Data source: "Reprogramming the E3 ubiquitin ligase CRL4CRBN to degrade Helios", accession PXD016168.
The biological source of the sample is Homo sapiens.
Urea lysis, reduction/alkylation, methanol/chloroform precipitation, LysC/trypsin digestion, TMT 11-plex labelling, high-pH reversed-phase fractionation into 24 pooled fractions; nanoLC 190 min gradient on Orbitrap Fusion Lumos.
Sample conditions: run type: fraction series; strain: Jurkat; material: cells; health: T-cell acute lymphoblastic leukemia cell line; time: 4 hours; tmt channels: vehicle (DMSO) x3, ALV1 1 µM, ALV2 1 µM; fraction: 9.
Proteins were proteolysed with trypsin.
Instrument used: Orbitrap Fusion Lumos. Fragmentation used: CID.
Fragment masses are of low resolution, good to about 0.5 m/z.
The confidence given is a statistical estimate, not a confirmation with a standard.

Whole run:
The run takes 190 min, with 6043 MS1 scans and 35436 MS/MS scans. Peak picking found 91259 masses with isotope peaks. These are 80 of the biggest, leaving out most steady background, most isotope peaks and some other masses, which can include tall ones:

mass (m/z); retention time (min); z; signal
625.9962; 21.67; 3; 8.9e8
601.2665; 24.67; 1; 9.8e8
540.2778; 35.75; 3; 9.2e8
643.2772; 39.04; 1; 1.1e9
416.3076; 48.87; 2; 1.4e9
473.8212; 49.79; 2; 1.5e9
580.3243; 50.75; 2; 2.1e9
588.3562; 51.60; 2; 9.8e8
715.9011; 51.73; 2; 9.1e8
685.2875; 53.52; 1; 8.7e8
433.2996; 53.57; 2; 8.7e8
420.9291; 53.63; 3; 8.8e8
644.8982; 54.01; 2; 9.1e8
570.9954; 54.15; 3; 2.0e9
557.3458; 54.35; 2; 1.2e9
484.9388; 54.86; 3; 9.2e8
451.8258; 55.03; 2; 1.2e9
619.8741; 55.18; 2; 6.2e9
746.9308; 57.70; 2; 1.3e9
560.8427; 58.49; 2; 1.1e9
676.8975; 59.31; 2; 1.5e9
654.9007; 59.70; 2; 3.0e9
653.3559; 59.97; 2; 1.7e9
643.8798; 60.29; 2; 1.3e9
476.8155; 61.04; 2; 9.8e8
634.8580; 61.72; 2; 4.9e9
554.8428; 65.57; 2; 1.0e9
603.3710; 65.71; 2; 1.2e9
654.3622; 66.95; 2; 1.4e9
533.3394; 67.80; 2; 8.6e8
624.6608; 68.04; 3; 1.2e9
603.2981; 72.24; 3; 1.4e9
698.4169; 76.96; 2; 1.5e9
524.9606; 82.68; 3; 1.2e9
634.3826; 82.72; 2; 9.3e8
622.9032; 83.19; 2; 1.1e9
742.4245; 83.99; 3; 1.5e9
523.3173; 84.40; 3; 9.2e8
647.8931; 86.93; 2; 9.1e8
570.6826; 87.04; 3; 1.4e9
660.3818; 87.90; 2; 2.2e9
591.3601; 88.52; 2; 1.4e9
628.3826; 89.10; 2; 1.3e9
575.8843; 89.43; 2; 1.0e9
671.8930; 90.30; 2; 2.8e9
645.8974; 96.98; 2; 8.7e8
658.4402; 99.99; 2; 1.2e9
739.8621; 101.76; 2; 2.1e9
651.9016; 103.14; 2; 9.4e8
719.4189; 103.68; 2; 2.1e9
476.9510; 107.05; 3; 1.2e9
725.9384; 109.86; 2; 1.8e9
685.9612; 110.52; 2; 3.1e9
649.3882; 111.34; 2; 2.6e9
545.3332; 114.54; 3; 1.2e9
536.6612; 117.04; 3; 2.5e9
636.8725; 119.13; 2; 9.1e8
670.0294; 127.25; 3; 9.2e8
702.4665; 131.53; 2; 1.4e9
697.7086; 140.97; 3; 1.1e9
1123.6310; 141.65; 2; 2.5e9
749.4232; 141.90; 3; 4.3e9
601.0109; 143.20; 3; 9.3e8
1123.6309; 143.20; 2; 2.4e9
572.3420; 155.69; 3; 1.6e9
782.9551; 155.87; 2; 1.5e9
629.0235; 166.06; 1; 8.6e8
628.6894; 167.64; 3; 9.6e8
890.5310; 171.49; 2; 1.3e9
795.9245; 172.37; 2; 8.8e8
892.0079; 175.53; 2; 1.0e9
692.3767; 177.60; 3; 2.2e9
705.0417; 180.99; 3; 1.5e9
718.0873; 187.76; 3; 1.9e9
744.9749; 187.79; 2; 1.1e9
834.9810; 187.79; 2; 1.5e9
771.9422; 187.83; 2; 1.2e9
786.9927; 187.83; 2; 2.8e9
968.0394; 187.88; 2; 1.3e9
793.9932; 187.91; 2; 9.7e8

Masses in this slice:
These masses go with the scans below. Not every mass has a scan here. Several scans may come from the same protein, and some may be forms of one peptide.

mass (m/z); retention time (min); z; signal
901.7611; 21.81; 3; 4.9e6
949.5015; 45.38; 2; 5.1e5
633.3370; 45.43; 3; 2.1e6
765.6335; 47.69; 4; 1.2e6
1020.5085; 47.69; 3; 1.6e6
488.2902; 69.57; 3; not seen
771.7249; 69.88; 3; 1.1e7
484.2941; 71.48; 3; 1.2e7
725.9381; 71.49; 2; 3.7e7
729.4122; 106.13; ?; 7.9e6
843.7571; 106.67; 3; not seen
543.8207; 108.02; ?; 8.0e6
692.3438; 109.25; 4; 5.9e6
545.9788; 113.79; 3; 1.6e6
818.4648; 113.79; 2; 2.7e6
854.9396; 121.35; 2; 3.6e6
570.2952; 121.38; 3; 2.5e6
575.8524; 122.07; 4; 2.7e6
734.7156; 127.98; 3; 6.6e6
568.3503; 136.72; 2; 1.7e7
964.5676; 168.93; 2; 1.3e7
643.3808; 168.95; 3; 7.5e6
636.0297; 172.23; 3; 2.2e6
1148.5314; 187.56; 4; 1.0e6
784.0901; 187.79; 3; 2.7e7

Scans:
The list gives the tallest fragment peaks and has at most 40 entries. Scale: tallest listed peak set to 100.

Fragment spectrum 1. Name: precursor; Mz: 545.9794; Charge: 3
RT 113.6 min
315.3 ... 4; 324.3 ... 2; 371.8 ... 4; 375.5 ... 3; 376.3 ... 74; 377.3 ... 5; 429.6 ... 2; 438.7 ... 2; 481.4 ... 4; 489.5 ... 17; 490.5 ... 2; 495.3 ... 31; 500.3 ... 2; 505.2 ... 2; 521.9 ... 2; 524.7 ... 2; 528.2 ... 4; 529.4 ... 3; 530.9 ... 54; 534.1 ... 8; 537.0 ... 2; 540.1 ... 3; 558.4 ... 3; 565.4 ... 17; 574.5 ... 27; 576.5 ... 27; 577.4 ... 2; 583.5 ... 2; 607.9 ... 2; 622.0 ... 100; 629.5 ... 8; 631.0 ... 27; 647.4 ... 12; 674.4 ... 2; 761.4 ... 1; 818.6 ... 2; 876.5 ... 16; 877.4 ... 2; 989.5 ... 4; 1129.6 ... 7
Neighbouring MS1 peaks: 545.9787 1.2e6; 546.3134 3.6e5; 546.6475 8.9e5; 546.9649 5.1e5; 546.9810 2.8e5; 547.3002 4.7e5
Peptide: [TMT6plex]-SEDLSDIASLK[TMT6plex] [very high]
Source protein: Ganglioside-induced differentiation-associated protein 2 (GDAP2, Q9NXN4)
Matched peaks: y5-H2O++ 371.8 | y1 376.3 | y1 iso1 377.3 | y2 489.5 | y2 iso1 490.5 | b7++ 495.3 | b8-H2O++ 521.9 | y8-H2O++ 529.4 | b8++ 530.9 | parent-H2O+++ 540.1 | y3-H2O 558.4 | b9-H2O++ 565.4 | b9++ 574.5 | y3 576.5 | y3 iso1 577.4 | b10-H2O++ 622.0 | y4-H2O 629.5 | b10++ 631.0 | y4 647.4 | b4 674.4 | b5 761.4 | b6 876.5 | b6 iso1 877.4 | b7 989.5 | b9-H2O 1129.6

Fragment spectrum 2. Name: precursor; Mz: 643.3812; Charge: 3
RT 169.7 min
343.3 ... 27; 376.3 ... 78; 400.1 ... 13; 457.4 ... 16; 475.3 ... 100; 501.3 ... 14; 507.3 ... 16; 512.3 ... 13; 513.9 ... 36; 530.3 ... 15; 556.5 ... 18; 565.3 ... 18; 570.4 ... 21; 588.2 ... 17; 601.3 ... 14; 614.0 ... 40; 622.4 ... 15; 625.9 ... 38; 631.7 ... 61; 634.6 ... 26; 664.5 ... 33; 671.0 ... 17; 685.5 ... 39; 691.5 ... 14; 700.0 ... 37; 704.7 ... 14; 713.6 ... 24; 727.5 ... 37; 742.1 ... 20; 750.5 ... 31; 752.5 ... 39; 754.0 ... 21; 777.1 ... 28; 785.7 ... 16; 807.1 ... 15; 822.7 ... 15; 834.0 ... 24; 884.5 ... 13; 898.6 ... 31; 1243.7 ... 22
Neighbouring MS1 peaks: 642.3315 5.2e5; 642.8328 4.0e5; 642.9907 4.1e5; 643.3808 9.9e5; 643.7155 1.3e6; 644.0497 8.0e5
Peptide: [TMT6plex]-EEATRQGELPLVK[TMT6plex] [very high]
Source protein: Cleavage and polyadenylation specificity factor subunit 1 (CPSF1, Q10570)
Matched peaks: y4++ 343.3 | y1 376.3 | y10+++ or y2-H2O 457.4 | y2 475.3 | b7++ 501.3 | y3-H2O 570.4 | b9++ 622.4 | b10++ 671.0 | y4 685.5 | b11++ 727.5 | b12++ 777.1 | y12++ 785.7 | b9 1243.7

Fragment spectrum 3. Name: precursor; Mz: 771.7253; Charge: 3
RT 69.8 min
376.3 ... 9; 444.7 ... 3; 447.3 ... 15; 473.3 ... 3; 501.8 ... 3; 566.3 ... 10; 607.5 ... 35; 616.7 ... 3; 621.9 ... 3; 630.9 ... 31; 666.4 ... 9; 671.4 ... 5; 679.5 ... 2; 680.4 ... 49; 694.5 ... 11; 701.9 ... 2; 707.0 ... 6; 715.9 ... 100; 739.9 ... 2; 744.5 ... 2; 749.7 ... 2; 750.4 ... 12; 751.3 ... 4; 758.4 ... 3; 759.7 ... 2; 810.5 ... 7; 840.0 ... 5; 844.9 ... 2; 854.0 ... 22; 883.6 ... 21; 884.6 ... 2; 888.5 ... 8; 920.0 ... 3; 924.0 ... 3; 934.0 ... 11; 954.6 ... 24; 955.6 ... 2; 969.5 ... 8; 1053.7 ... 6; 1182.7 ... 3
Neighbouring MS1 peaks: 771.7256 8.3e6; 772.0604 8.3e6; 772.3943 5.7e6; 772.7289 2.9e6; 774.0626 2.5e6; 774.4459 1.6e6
Peptide: [TMT6plex]-SVYDGHGGEEVALYC[Carbamidomethyl]AK[TMT6plex] [very high]
Source protein: Protein phosphatase 1G (PPM1G, O15355)
Matched peaks: y1 376.3 | b6++ 444.7 | y2 447.3 | b7++ 473.3 | b8++ 501.8 | b9++ 566.3 | y3 607.5 | b10-H2O++ 621.9 | b10++ 630.9 | a4 or y16+++ 666.4 | b11-H2O++ 671.4 | b11++ 680.4 | b4 694.5 | b12-H2O++ 707.0 | b12++ 715.9 | y13++ 810.5 | b14++ 854.0 | y5 883.6 | y5 iso1 884.6 | b6 888.5 | b15++ 934.0 | y6 954.6 | y6 iso1 955.6 | b16++ 969.5 | y7 1053.7 | y8 1182.7

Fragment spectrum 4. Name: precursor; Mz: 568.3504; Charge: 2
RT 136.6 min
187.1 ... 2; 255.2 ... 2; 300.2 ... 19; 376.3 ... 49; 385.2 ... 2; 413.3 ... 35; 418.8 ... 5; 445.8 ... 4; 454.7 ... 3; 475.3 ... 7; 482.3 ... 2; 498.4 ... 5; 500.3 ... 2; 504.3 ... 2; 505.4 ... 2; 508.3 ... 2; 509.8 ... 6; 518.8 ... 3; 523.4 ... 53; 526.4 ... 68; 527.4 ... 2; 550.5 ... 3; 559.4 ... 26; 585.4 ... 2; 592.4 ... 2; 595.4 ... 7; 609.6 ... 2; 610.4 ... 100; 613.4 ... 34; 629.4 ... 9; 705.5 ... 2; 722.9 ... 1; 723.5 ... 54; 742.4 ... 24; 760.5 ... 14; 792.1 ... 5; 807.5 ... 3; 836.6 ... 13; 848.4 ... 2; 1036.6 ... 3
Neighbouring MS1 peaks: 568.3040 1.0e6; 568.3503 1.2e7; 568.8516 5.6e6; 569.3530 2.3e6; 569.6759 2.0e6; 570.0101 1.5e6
Peptide: DALLLSFK[TMT6plex] [very high]
Source protein: Cleavage and polyadenylation specificity factor subunit 1 (CPSF1, Q10570)
Matched peaks: b2 187.1 | b3 300.2 | y1 376.3 | a4 385.2 | b4 413.3 | y5++ 418.8 | y6++ 475.3 | a5 498.4 | b5-H2O 508.3 | y2 523.4 | b5 526.4 | b5 iso1 527.4 | parent-H2O++ 559.4 | y3-H2O 592.4 | b6-H2O 595.4 | y3 610.4 | b6 613.4 | y4-H2O 705.5 | y4 723.5 | b7-H2O 742.4 | b7 760.5 | y5 836.6

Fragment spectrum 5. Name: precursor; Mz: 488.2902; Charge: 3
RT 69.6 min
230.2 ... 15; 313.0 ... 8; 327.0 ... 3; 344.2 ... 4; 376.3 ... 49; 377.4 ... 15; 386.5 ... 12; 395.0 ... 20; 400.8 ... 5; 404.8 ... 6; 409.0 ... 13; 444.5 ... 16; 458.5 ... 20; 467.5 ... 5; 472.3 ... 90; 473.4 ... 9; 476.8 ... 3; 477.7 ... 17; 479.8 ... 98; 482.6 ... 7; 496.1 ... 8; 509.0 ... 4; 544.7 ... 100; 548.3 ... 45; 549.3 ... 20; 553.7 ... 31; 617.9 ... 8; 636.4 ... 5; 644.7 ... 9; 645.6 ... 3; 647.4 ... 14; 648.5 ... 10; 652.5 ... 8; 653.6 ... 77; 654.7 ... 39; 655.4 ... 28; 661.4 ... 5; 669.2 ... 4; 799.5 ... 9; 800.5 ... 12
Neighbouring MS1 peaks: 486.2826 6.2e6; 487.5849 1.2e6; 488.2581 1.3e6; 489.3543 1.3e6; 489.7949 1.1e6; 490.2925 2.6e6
Peptide: [TMT6plex]-RPWFVGDK[TMT6plex] [very high]
Source protein: Glutathione S-transferase Mu 4 (GSTM4, Q03013)
Matched peaks: y1 376.3 | y1 iso1 377.4 | b1 386.5 | b4++ 409.0 | b5++ 458.5 | b7++ 544.7 | y3 548.3 | y3 iso1 549.3 | y4 647.4 | b3-NH3 652.5

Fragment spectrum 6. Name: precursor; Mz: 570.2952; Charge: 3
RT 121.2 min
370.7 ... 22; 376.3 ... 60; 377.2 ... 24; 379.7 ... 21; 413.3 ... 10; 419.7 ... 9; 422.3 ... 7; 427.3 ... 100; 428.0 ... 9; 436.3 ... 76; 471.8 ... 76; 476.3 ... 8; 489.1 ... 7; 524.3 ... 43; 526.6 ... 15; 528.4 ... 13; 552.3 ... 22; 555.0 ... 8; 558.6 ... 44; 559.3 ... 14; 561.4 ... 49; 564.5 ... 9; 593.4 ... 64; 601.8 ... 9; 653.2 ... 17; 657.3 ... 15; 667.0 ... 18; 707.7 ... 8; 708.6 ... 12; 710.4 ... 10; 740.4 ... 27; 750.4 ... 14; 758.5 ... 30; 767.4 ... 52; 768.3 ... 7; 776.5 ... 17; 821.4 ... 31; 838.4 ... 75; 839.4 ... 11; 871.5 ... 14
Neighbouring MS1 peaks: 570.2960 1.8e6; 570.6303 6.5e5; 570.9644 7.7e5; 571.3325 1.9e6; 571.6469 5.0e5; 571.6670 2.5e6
Peptide: [TMT6plex]-AGGIETIANEFSDR [very high]
Source protein: Heat shock protein 105 kDa (HSPH1, Q92598)
Matched peaks: y3 377.2 | y7++ 419.7 | b7-H2O++ 427.3 | b7++ 436.3 | b8++ 471.8 | y8++ 476.3 | y4 524.3 | b4 528.4 | parent-H2O+++ 564.5 | b10++ 593.4 | y5 653.2 | b5 657.3 | b11++ 667.0 | b12++ 710.4 | b6-H2O 740.4 | b6 758.5 | y6 767.4 | y6 iso1 768.3 | y7 838.4 | y7 iso1 839.4 | b7 871.5

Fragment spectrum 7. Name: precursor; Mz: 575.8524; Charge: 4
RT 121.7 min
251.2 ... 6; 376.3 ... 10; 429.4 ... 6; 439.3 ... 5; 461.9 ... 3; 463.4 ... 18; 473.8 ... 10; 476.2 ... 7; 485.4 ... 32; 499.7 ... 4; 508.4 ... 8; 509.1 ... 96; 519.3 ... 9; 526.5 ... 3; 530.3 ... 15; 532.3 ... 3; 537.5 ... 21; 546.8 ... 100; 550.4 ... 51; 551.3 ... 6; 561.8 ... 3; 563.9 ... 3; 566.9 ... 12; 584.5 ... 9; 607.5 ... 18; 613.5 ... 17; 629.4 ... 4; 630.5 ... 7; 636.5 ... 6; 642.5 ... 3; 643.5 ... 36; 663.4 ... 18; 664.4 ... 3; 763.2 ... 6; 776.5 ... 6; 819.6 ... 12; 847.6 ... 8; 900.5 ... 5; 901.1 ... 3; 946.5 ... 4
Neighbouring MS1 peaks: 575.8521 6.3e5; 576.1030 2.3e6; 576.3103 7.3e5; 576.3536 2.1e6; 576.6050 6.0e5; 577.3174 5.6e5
Peptide: [TMT6plex]-RDPLVQLPHPAALISSK[TMT6plex] [very high]
Source protein: TBC1 domain family member 25 (TBC1D25, Q3MII6)
Matched peaks: b2++ 251.2 | y1 376.3 | y2 463.4 | b11+++ 485.4 | y8++ 508.4 | b12+++ 509.1 | b7++ 526.5 | y3-H2O 532.3 | b13+++ 546.8 | y3 550.4 | y3 iso1 551.3 | b14+++ 584.5 | b15+++ 613.5 | b9++ 643.5 | y4 663.4 | y4 iso1 664.4 | b12++ 763.2 | y5 776.5 | b13++ 819.6 | y6 847.6

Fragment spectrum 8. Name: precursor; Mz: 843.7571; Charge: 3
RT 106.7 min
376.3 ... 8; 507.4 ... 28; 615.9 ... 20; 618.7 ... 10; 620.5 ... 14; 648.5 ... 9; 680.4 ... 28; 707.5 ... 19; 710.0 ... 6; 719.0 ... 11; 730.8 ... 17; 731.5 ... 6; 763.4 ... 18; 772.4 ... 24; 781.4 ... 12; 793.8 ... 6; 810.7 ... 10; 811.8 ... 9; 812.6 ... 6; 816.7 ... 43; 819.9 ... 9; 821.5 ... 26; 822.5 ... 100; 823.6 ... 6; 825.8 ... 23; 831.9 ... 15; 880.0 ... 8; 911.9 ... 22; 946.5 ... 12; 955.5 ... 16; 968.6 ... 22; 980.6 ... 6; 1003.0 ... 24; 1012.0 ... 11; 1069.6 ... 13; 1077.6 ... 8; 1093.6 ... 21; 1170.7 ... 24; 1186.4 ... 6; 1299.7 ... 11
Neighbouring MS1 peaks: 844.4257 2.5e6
Peptide: [TMT6plex]-LGM[Oxidation]ESC[Carbamidomethyl]GIHETTFNSIMK[TMT6plex] [very high]
Source protein: Actin, cytoplasmic 2 (ACTG1, P63261) (or a close relative)
Matched peaks: y1 376.3 | y2 507.4 | b9++ 615.9 | y14+++ 618.7 | y3 620.5 | b10++ 680.4 | y4 707.5 | y10-H2O++ 710.0 | y10++ 719.0 | b11++ 730.8 | b5 763.4 | b12-H2O++ 772.4 | b12++ 781.4 | y5 821.5 | b14++ 911.9 | b15-H2O++ 946.5 | b15++ 955.5 | y6 968.6 | b7 980.6 | b16-H2O++ 1003.0 | b16++ 1012.0 | y7 1069.6 | b17++ 1077.6 | b8 1093.6 | y8 1170.7 | y9 1299.7

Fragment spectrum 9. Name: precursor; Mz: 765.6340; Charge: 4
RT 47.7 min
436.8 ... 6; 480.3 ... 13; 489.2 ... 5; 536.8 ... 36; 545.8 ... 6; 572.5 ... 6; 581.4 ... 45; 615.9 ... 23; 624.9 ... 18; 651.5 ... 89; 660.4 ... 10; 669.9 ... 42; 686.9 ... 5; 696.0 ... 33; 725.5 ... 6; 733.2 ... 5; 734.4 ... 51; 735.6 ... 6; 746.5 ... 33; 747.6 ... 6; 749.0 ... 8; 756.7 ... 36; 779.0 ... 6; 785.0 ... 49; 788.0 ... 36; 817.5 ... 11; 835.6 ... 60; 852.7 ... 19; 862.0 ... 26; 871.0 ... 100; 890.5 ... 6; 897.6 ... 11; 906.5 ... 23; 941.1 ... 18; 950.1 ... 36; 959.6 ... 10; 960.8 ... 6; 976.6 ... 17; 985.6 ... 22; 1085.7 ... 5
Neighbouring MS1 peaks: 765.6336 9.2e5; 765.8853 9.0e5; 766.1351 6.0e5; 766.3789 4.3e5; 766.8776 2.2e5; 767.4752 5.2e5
Peptide: [TMT6plex]-TQSGSSLSLASAATTEPESVHSGGTPSQR [high]
Source protein: Calmodulin-regulated spectrin-associated protein 1 (CAMSAP1, Q5T5Y3)
Matched peaks: y17+++ or b10++ 581.4 | b11++ 624.9 | b12++ 660.4 | y13++ 669.9 | y14-H2O++ 725.5 | y14++ 734.4 | b14++ 746.5 | y15++ 785.0 | b15-H2O++ 788.0 | y16++ 835.6 | b16-H2O++ 852.7 | y17++ 871.0 | b7 890.5 | y18-H2O++ 897.6 | y18++ 906.5 | y19-H2O++ 941.1 | y19++ 950.1 | b8-H2O 959.6 | y20-H2O++ 976.6 | y20++ 985.6 | y22++ 1085.7

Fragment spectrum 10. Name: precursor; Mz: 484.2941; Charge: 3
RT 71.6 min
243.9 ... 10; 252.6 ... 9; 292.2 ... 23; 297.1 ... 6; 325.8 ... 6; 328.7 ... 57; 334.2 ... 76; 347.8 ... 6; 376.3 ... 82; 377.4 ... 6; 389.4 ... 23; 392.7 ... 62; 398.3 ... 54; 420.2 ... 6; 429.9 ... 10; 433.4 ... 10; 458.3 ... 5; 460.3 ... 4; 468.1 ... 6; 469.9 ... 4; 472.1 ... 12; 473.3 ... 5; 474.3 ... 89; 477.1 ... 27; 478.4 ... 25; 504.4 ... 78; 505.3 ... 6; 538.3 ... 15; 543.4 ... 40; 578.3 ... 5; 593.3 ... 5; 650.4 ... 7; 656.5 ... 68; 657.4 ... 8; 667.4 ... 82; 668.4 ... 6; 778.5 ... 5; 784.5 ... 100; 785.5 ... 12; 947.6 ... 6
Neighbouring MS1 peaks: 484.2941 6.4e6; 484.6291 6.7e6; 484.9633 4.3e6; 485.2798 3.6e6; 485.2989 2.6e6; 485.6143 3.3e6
Peptide: [TMT6plex]-AELIQYQK[TMT6plex] [very high]
Source protein: Coiled-coil domain-containing protein 93 (CCDC93, Q567U6)
Matched peaks: y2++ 252.6 | b4++ 328.7 | y3++ 334.2 | y1 376.3 | y1 iso1 377.4 | b5++ 392.7 | y4++ 398.3 | b6++ 474.3 | parent-H2O+++ 478.4 | y2 504.4 | y2 iso1 505.3 | b7++ 538.3 | b3 543.4 | y3-NH3 650.4 | b4 656.5 | b4 iso1 657.4 | y3 667.4 | y3 iso1 668.4 | y4-NH3 778.5 | b5 784.5 | b5 iso1 785.5 | b6 947.6

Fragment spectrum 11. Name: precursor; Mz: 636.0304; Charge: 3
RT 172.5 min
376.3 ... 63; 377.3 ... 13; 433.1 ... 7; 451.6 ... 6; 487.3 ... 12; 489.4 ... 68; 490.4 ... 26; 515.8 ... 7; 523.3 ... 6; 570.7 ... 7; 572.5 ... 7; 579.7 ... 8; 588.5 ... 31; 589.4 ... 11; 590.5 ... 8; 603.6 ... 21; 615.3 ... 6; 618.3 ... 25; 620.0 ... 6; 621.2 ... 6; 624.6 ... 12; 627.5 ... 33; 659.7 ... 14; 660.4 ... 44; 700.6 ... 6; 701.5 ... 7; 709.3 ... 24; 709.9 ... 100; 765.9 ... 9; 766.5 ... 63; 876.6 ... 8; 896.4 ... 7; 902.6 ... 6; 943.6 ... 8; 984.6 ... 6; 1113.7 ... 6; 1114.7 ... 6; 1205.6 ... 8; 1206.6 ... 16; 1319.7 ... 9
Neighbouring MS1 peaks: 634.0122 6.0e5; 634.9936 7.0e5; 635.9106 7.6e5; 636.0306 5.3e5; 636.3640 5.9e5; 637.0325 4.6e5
Peptide: [TMT6plex]-QEVERLMQRMK[TMT6plex] [low]
Source protein: Rho GTPase-activating protein 42 (ARHGAP42, A6NI28), if the peptide is right
Matched peaks: y1 376.3 | y1 iso1 377.3 | b2 487.3 | y2-H2O 489.4 | y2-H2O iso1 490.4 | b9++ 700.6 | y9-H2O++ 701.5 | b10++ or y10-H2O++ 765.9 | b6 984.6

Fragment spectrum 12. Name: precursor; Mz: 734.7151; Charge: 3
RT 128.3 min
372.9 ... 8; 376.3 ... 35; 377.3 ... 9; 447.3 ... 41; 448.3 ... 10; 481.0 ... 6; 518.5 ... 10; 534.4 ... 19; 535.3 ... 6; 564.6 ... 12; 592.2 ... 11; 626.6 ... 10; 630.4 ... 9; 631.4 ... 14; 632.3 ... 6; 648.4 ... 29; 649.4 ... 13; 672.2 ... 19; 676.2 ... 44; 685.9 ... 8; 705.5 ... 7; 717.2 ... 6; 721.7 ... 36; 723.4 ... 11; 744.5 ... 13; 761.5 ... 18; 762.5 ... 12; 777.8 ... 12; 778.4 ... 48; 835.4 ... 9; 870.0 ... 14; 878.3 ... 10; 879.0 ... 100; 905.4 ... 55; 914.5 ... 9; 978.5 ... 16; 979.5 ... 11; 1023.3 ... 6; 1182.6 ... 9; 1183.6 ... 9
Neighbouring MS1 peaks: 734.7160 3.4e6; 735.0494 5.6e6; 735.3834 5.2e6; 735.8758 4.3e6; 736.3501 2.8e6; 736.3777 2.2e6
Peptide: [TMT6plex]-EQSMSSVGFC[Carbamidomethyl]VINSAK[TMT6plex] [very high]
Source protein: Ganglioside-induced differentiation-associated protein 2 (GDAP2, Q9NXN4)
Matched peaks: y1 376.3 | y1 iso1 377.3 | y2 447.3 | y2 iso1 448.3 | b8++ 518.5 | y3 534.4 | y3 iso1 535.3 | b9++ 592.2 | y4-H2O 630.4 | y4-NH3 631.4 | y4-NH3 iso1 632.3 | y4 648.4 | y4 iso1 649.4 | b10++ 672.2 | b4 705.5 | b11++ 721.7 | y5-NH3 744.5 | y5 761.5 | y5 iso1 762.5 | b12++ 777.8 | b13++ 835.4 | b14++ 878.3 | b7 978.5 | b7 iso1 979.5 | b9 1182.6

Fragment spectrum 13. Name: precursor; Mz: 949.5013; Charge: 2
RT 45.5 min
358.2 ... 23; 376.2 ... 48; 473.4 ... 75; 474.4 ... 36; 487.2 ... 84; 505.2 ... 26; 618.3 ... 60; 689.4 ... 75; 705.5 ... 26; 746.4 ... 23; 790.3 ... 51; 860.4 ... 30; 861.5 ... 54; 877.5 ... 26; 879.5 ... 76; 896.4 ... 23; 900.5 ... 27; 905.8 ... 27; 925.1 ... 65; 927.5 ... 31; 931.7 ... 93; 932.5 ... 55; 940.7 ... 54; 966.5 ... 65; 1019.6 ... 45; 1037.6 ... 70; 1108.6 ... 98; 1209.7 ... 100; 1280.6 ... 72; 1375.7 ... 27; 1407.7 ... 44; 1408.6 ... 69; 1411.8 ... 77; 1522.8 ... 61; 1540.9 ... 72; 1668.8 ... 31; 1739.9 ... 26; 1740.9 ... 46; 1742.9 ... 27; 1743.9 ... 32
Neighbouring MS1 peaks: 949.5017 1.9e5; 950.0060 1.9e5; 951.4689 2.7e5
Peptide: [TMT6plex]-QEMATAASSSSLEK[TMT6plex] [very high]
Source protein: Actin, cytoplasmic 2 (ACTG1, P63261) (or a close relative)
Matched peaks: b1 358.2 | y1 376.2 | b2 487.2 | y2 505.2 | y3 or b3 618.3 | b4 689.4 | y4 705.5 | b5 790.3 | b6 861.5 | y6 879.5 | parent-H2O++ 940.7 | y7 966.5 | b8 1019.6 | y8 1037.6 | y9 1108.6 | y10 1209.7 | y11 or b11 1280.6 | b12-H2O 1375.7 | y12 1411.8 | b13 1522.8 | y13 1540.9

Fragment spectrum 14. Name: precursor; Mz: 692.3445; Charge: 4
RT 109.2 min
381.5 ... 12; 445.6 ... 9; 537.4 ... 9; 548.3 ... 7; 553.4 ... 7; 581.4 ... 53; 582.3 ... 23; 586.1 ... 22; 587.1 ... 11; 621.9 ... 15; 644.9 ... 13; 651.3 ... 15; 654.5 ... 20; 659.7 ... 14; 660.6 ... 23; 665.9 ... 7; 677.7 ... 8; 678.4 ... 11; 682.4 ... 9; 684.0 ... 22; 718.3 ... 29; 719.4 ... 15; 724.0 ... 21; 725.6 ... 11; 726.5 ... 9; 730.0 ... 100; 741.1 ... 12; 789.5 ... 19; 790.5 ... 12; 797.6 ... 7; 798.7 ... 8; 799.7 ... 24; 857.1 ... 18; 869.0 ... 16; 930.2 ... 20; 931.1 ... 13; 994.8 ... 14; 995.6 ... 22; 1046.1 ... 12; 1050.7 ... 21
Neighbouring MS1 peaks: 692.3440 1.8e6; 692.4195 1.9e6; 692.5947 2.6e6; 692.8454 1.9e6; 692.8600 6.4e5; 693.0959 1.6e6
Peptide: [TMT6plex]-ITHPTEFDFYLC[Carbamidomethyl]SHAGIQGTSR [very high]
Source protein: Protein argonaute-2 (AGO2, Q9UKV8)
Matched peaks: y5 548.3 | a3 553.4 | b3 581.4 | b3 iso1 582.3 | b8++ 586.1 | b4 678.4 | b15+++ 684.0 | y7 718.3 | y7 iso1 719.4 | y13++ 725.6 | b10++ 741.1 | y8 789.5 | y8 iso1 790.5 | b11++ 797.6 | y14++ 798.7 | y16++ 930.2 | y17++ 994.8 | y10-H2O 995.6

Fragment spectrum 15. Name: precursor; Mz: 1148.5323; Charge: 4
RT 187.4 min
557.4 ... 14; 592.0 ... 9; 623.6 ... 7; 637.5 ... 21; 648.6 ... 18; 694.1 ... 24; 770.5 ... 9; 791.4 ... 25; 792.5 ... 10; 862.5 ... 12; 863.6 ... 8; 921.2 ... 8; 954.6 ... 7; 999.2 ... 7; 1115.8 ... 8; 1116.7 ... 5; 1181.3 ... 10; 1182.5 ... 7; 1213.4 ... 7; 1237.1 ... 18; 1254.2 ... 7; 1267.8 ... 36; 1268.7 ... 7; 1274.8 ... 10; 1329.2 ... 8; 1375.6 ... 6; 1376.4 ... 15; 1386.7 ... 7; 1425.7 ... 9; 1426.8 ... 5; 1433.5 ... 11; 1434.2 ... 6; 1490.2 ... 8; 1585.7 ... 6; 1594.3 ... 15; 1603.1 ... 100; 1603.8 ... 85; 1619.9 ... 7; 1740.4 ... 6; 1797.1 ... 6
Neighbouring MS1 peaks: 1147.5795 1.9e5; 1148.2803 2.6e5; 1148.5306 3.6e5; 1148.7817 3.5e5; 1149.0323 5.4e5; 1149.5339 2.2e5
Peptide: [TMT6plex]-VSMEDAHNC[Carbamidomethyl]IPELDSETAMFSVYDGHGGEEVALYC[Carbamidomethyl]AK[TMT6plex] as its M+1 isotope [high]
Source protein: Protein phosphatase 1G (PPM1G, O15355)
Matched peaks: b8++ 557.4 | y8++ 592.0 | b9++ 637.5 | b10++ 694.1 | y4 770.5 | b5 791.4 | b5 iso1 792.5 | b6 862.5 | b14++ 921.2 | y6 954.6 | b20++ 1254.2 | y21++ 1267.8 | y23++ 1375.6 | b10 1386.7 | y11 1425.7 | y11 iso1 1426.8 | y24++ 1433.5 | y27++ 1603.1 | y13 1619.9

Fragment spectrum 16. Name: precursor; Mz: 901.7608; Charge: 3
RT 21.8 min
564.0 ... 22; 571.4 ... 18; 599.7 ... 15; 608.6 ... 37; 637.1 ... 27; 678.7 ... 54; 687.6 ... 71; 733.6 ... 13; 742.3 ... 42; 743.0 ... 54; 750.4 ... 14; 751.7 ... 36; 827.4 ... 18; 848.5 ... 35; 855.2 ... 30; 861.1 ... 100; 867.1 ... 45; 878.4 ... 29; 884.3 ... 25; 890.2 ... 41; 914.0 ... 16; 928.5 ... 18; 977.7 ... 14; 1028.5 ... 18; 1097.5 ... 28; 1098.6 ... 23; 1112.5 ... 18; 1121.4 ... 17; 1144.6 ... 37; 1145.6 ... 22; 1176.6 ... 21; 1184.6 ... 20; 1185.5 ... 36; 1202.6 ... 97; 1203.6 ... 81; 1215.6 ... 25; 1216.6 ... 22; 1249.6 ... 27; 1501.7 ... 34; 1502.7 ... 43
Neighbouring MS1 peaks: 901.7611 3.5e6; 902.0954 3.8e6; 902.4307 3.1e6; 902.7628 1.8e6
Peptide: [TMT6plex]-NVQQDNSEAGTQPQVQTDAQQTS [high]
Source protein: Heat shock protein 105 kDa (HSPH1, Q92598)
Matched peaks: b3 571.4 | b10++ 637.1 | b11++ 687.6 | b12-H2O++ 742.3 | y7 750.4 | b12++ 751.7 | b14-H2O++ 855.2 | y8 878.4 | b6 928.5 | b16++ 977.7 | b19++ 1121.4 | b8 1144.6 | b8 iso1 1145.6 | b20++ 1185.5 | y11 1202.6 | y11 iso1 1203.6 | b9 1215.6 | b9 iso1 1216.6 | b12 1501.7

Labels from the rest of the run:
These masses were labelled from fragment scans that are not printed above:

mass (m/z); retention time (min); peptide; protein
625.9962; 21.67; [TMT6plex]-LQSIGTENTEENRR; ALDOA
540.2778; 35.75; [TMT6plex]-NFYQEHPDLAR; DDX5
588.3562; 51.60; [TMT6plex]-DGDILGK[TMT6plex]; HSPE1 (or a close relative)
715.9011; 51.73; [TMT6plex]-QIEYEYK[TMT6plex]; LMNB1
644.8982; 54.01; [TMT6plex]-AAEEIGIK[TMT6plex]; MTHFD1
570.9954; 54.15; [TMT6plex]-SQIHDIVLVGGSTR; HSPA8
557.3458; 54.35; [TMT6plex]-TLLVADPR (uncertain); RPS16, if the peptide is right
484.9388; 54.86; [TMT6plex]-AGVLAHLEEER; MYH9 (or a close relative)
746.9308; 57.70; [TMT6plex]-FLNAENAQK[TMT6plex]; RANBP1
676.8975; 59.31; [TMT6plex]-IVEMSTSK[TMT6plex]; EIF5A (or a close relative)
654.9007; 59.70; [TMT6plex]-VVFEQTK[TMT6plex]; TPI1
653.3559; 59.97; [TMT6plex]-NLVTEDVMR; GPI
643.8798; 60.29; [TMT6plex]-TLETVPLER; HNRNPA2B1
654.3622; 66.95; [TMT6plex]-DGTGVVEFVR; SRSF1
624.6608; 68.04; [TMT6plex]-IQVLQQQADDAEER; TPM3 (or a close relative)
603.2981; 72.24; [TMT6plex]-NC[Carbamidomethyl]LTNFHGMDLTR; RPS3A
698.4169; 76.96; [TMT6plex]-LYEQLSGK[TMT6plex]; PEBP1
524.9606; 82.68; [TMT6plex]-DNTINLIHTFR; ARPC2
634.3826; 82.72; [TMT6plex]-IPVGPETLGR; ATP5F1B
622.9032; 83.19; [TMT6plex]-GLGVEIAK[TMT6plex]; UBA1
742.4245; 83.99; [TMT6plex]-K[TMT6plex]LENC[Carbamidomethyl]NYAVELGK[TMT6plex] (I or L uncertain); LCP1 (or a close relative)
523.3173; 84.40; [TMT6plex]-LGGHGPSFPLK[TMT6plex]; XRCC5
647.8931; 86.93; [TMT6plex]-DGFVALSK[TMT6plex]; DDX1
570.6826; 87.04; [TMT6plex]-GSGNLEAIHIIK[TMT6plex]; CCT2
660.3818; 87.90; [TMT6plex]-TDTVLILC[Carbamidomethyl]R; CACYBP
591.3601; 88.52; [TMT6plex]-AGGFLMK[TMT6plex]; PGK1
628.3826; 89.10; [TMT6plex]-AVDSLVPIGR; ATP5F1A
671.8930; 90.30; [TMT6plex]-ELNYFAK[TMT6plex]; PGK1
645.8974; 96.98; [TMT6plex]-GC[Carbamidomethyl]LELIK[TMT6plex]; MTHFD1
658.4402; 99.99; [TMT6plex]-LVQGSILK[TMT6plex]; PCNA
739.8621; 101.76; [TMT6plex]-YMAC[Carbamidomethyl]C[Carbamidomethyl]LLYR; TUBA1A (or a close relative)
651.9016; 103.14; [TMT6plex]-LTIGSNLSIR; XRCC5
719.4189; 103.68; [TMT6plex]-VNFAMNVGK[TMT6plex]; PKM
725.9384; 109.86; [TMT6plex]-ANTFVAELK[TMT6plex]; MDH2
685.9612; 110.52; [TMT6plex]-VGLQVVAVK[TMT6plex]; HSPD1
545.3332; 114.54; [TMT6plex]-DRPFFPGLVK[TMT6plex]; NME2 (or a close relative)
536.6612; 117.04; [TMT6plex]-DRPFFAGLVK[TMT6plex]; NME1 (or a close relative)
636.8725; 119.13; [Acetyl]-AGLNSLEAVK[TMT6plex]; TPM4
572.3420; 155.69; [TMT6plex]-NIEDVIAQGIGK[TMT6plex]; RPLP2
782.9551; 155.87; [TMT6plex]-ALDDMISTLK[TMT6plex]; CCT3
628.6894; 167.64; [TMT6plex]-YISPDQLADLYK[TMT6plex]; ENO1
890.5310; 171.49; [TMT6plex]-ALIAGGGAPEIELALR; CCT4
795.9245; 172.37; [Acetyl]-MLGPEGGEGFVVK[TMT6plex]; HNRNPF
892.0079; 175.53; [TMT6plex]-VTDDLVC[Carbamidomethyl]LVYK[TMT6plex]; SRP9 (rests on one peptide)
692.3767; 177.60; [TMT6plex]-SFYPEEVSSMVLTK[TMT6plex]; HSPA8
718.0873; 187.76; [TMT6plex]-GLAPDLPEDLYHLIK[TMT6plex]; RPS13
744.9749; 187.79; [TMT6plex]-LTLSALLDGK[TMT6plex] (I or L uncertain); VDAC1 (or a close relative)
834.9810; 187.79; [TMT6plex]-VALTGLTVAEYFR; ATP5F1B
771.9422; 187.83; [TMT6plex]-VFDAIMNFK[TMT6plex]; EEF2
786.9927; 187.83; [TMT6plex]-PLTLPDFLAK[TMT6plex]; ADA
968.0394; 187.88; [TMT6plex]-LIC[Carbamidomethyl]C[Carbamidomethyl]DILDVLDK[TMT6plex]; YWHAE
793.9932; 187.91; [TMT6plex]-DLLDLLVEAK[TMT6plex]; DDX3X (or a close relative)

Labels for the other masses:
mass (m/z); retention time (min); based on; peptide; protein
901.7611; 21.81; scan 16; [TMT6plex]-NVQQDNSEAGTQPQVQTDAQQTS; HSPH1
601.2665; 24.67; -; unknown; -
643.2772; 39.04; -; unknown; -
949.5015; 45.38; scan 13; [TMT6plex]-QEMATAASSSSLEK[TMT6plex]; ACTG1 (or a close relative)
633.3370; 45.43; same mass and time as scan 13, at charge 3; [TMT6plex]-QEMATAASSSSLEK[TMT6plex]; ACTG1 (or a close relative)
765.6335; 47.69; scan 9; [TMT6plex]-TQSGSSLSLASAATTEPESVHSGGTPSQR; CAMSAP1
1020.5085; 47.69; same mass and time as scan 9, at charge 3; [TMT6plex]-TQSGSSLSLASAATTEPESVHSGGTPSQR; CAMSAP1
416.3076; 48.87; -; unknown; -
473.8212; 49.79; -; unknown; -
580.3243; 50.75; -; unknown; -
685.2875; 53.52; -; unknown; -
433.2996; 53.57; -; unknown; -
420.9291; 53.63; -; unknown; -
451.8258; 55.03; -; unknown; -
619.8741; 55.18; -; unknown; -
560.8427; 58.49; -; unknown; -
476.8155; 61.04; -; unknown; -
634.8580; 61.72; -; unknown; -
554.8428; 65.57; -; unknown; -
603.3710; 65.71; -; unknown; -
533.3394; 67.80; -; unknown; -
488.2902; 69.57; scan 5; [TMT6plex]-RPWFVGDK[TMT6plex]; GSTM4
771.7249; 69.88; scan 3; [TMT6plex]-SVYDGHGGEEVALYC[Carbamidomethyl]AK[TMT6plex]; PPM1G
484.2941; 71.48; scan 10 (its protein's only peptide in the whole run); [TMT6plex]-AELIQYQK[TMT6plex]; CCDC93 (rests on one peptide)
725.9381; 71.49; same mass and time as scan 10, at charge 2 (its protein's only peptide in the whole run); [TMT6plex]-AELIQYQK[TMT6plex]; CCDC93 (rests on one peptide)
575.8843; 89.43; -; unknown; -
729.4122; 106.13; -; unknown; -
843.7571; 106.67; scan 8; [TMT6plex]-LGM[Oxidation]ESC[Carbamidomethyl]GIHETTFNSIMK[TMT6plex]; ACTG1 (or a close relative)
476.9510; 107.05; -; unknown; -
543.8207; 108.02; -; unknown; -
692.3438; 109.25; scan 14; [TMT6plex]-ITHPTEFDFYLC[Carbamidomethyl]SHAGIQGTSR; AGO2
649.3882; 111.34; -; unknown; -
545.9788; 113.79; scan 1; [TMT6plex]-SEDLSDIASLK[TMT6plex]; GDAP2
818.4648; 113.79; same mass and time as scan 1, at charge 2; [TMT6plex]-SEDLSDIASLK[TMT6plex]; GDAP2
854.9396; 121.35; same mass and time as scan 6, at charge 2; [TMT6plex]-AGGIETIANEFSDR; HSPH1
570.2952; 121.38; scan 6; [TMT6plex]-AGGIETIANEFSDR; HSPH1
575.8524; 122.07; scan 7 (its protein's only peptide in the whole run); [TMT6plex]-RDPLVQLPHPAALISSK[TMT6plex]; TBC1D25 (rests on one peptide)
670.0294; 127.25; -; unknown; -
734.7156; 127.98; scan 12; [TMT6plex]-EQSMSSVGFC[Carbamidomethyl]VINSAK[TMT6plex]; GDAP2
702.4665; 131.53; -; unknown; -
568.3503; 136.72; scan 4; DALLLSFK[TMT6plex]; CPSF1
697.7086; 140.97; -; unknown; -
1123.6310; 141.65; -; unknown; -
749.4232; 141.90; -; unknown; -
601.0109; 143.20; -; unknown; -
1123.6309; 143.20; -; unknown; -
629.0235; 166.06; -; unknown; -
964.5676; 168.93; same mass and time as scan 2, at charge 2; [TMT6plex]-EEATRQGELPLVK[TMT6plex]; CPSF1
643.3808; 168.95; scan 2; [TMT6plex]-EEATRQGELPLVK[TMT6plex]; CPSF1
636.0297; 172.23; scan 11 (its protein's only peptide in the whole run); [TMT6plex]-QEVERLMQRMK[TMT6plex] (only a guess); ARHGAP42, if the peptide is right (rests on one peptide)
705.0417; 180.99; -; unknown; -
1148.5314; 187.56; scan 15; [TMT6plex]-VSMEDAHNC[Carbamidomethyl]IPELDSETAMFSVYDGHGGEEVALYC[Carbamidomethyl]AK[TMT6plex] as its M+1 isotope; PPM1G
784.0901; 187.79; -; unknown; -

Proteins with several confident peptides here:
- Scans 1 and 12: 2 peptides of Ganglioside-induced differentiation-associated protein 2 (GDAP2, Q9NXN4). These scans cover residues 158-173 and 328-338 of its 497 residues.
- Scans 2 and 4: 2 peptides of Cleavage and polyadenylation specificity factor subunit 1 (CPSF1, Q10570). These scans cover residues 92-99 and 835-847 of its 1443 residues.
- Scans 3 and 15: 2 peptides of Protein phosphatase 1G (PPM1G, O15355). These scans cover residues 37-73 of its 546 residues.
- Scans 6 and 16: 2 peptides of Heat shock protein 105 kDa (HSPH1, Q92598). These scans cover residues 20-33 and 530-552 of its 858 residues.
- Scans 8 and 13: 2 peptides of Actin, cytoplasmic 2 (ACTG1, P63261). These scans cover residues 225-238 and 267-284 of its 375 residues. Each could also come from a close relative.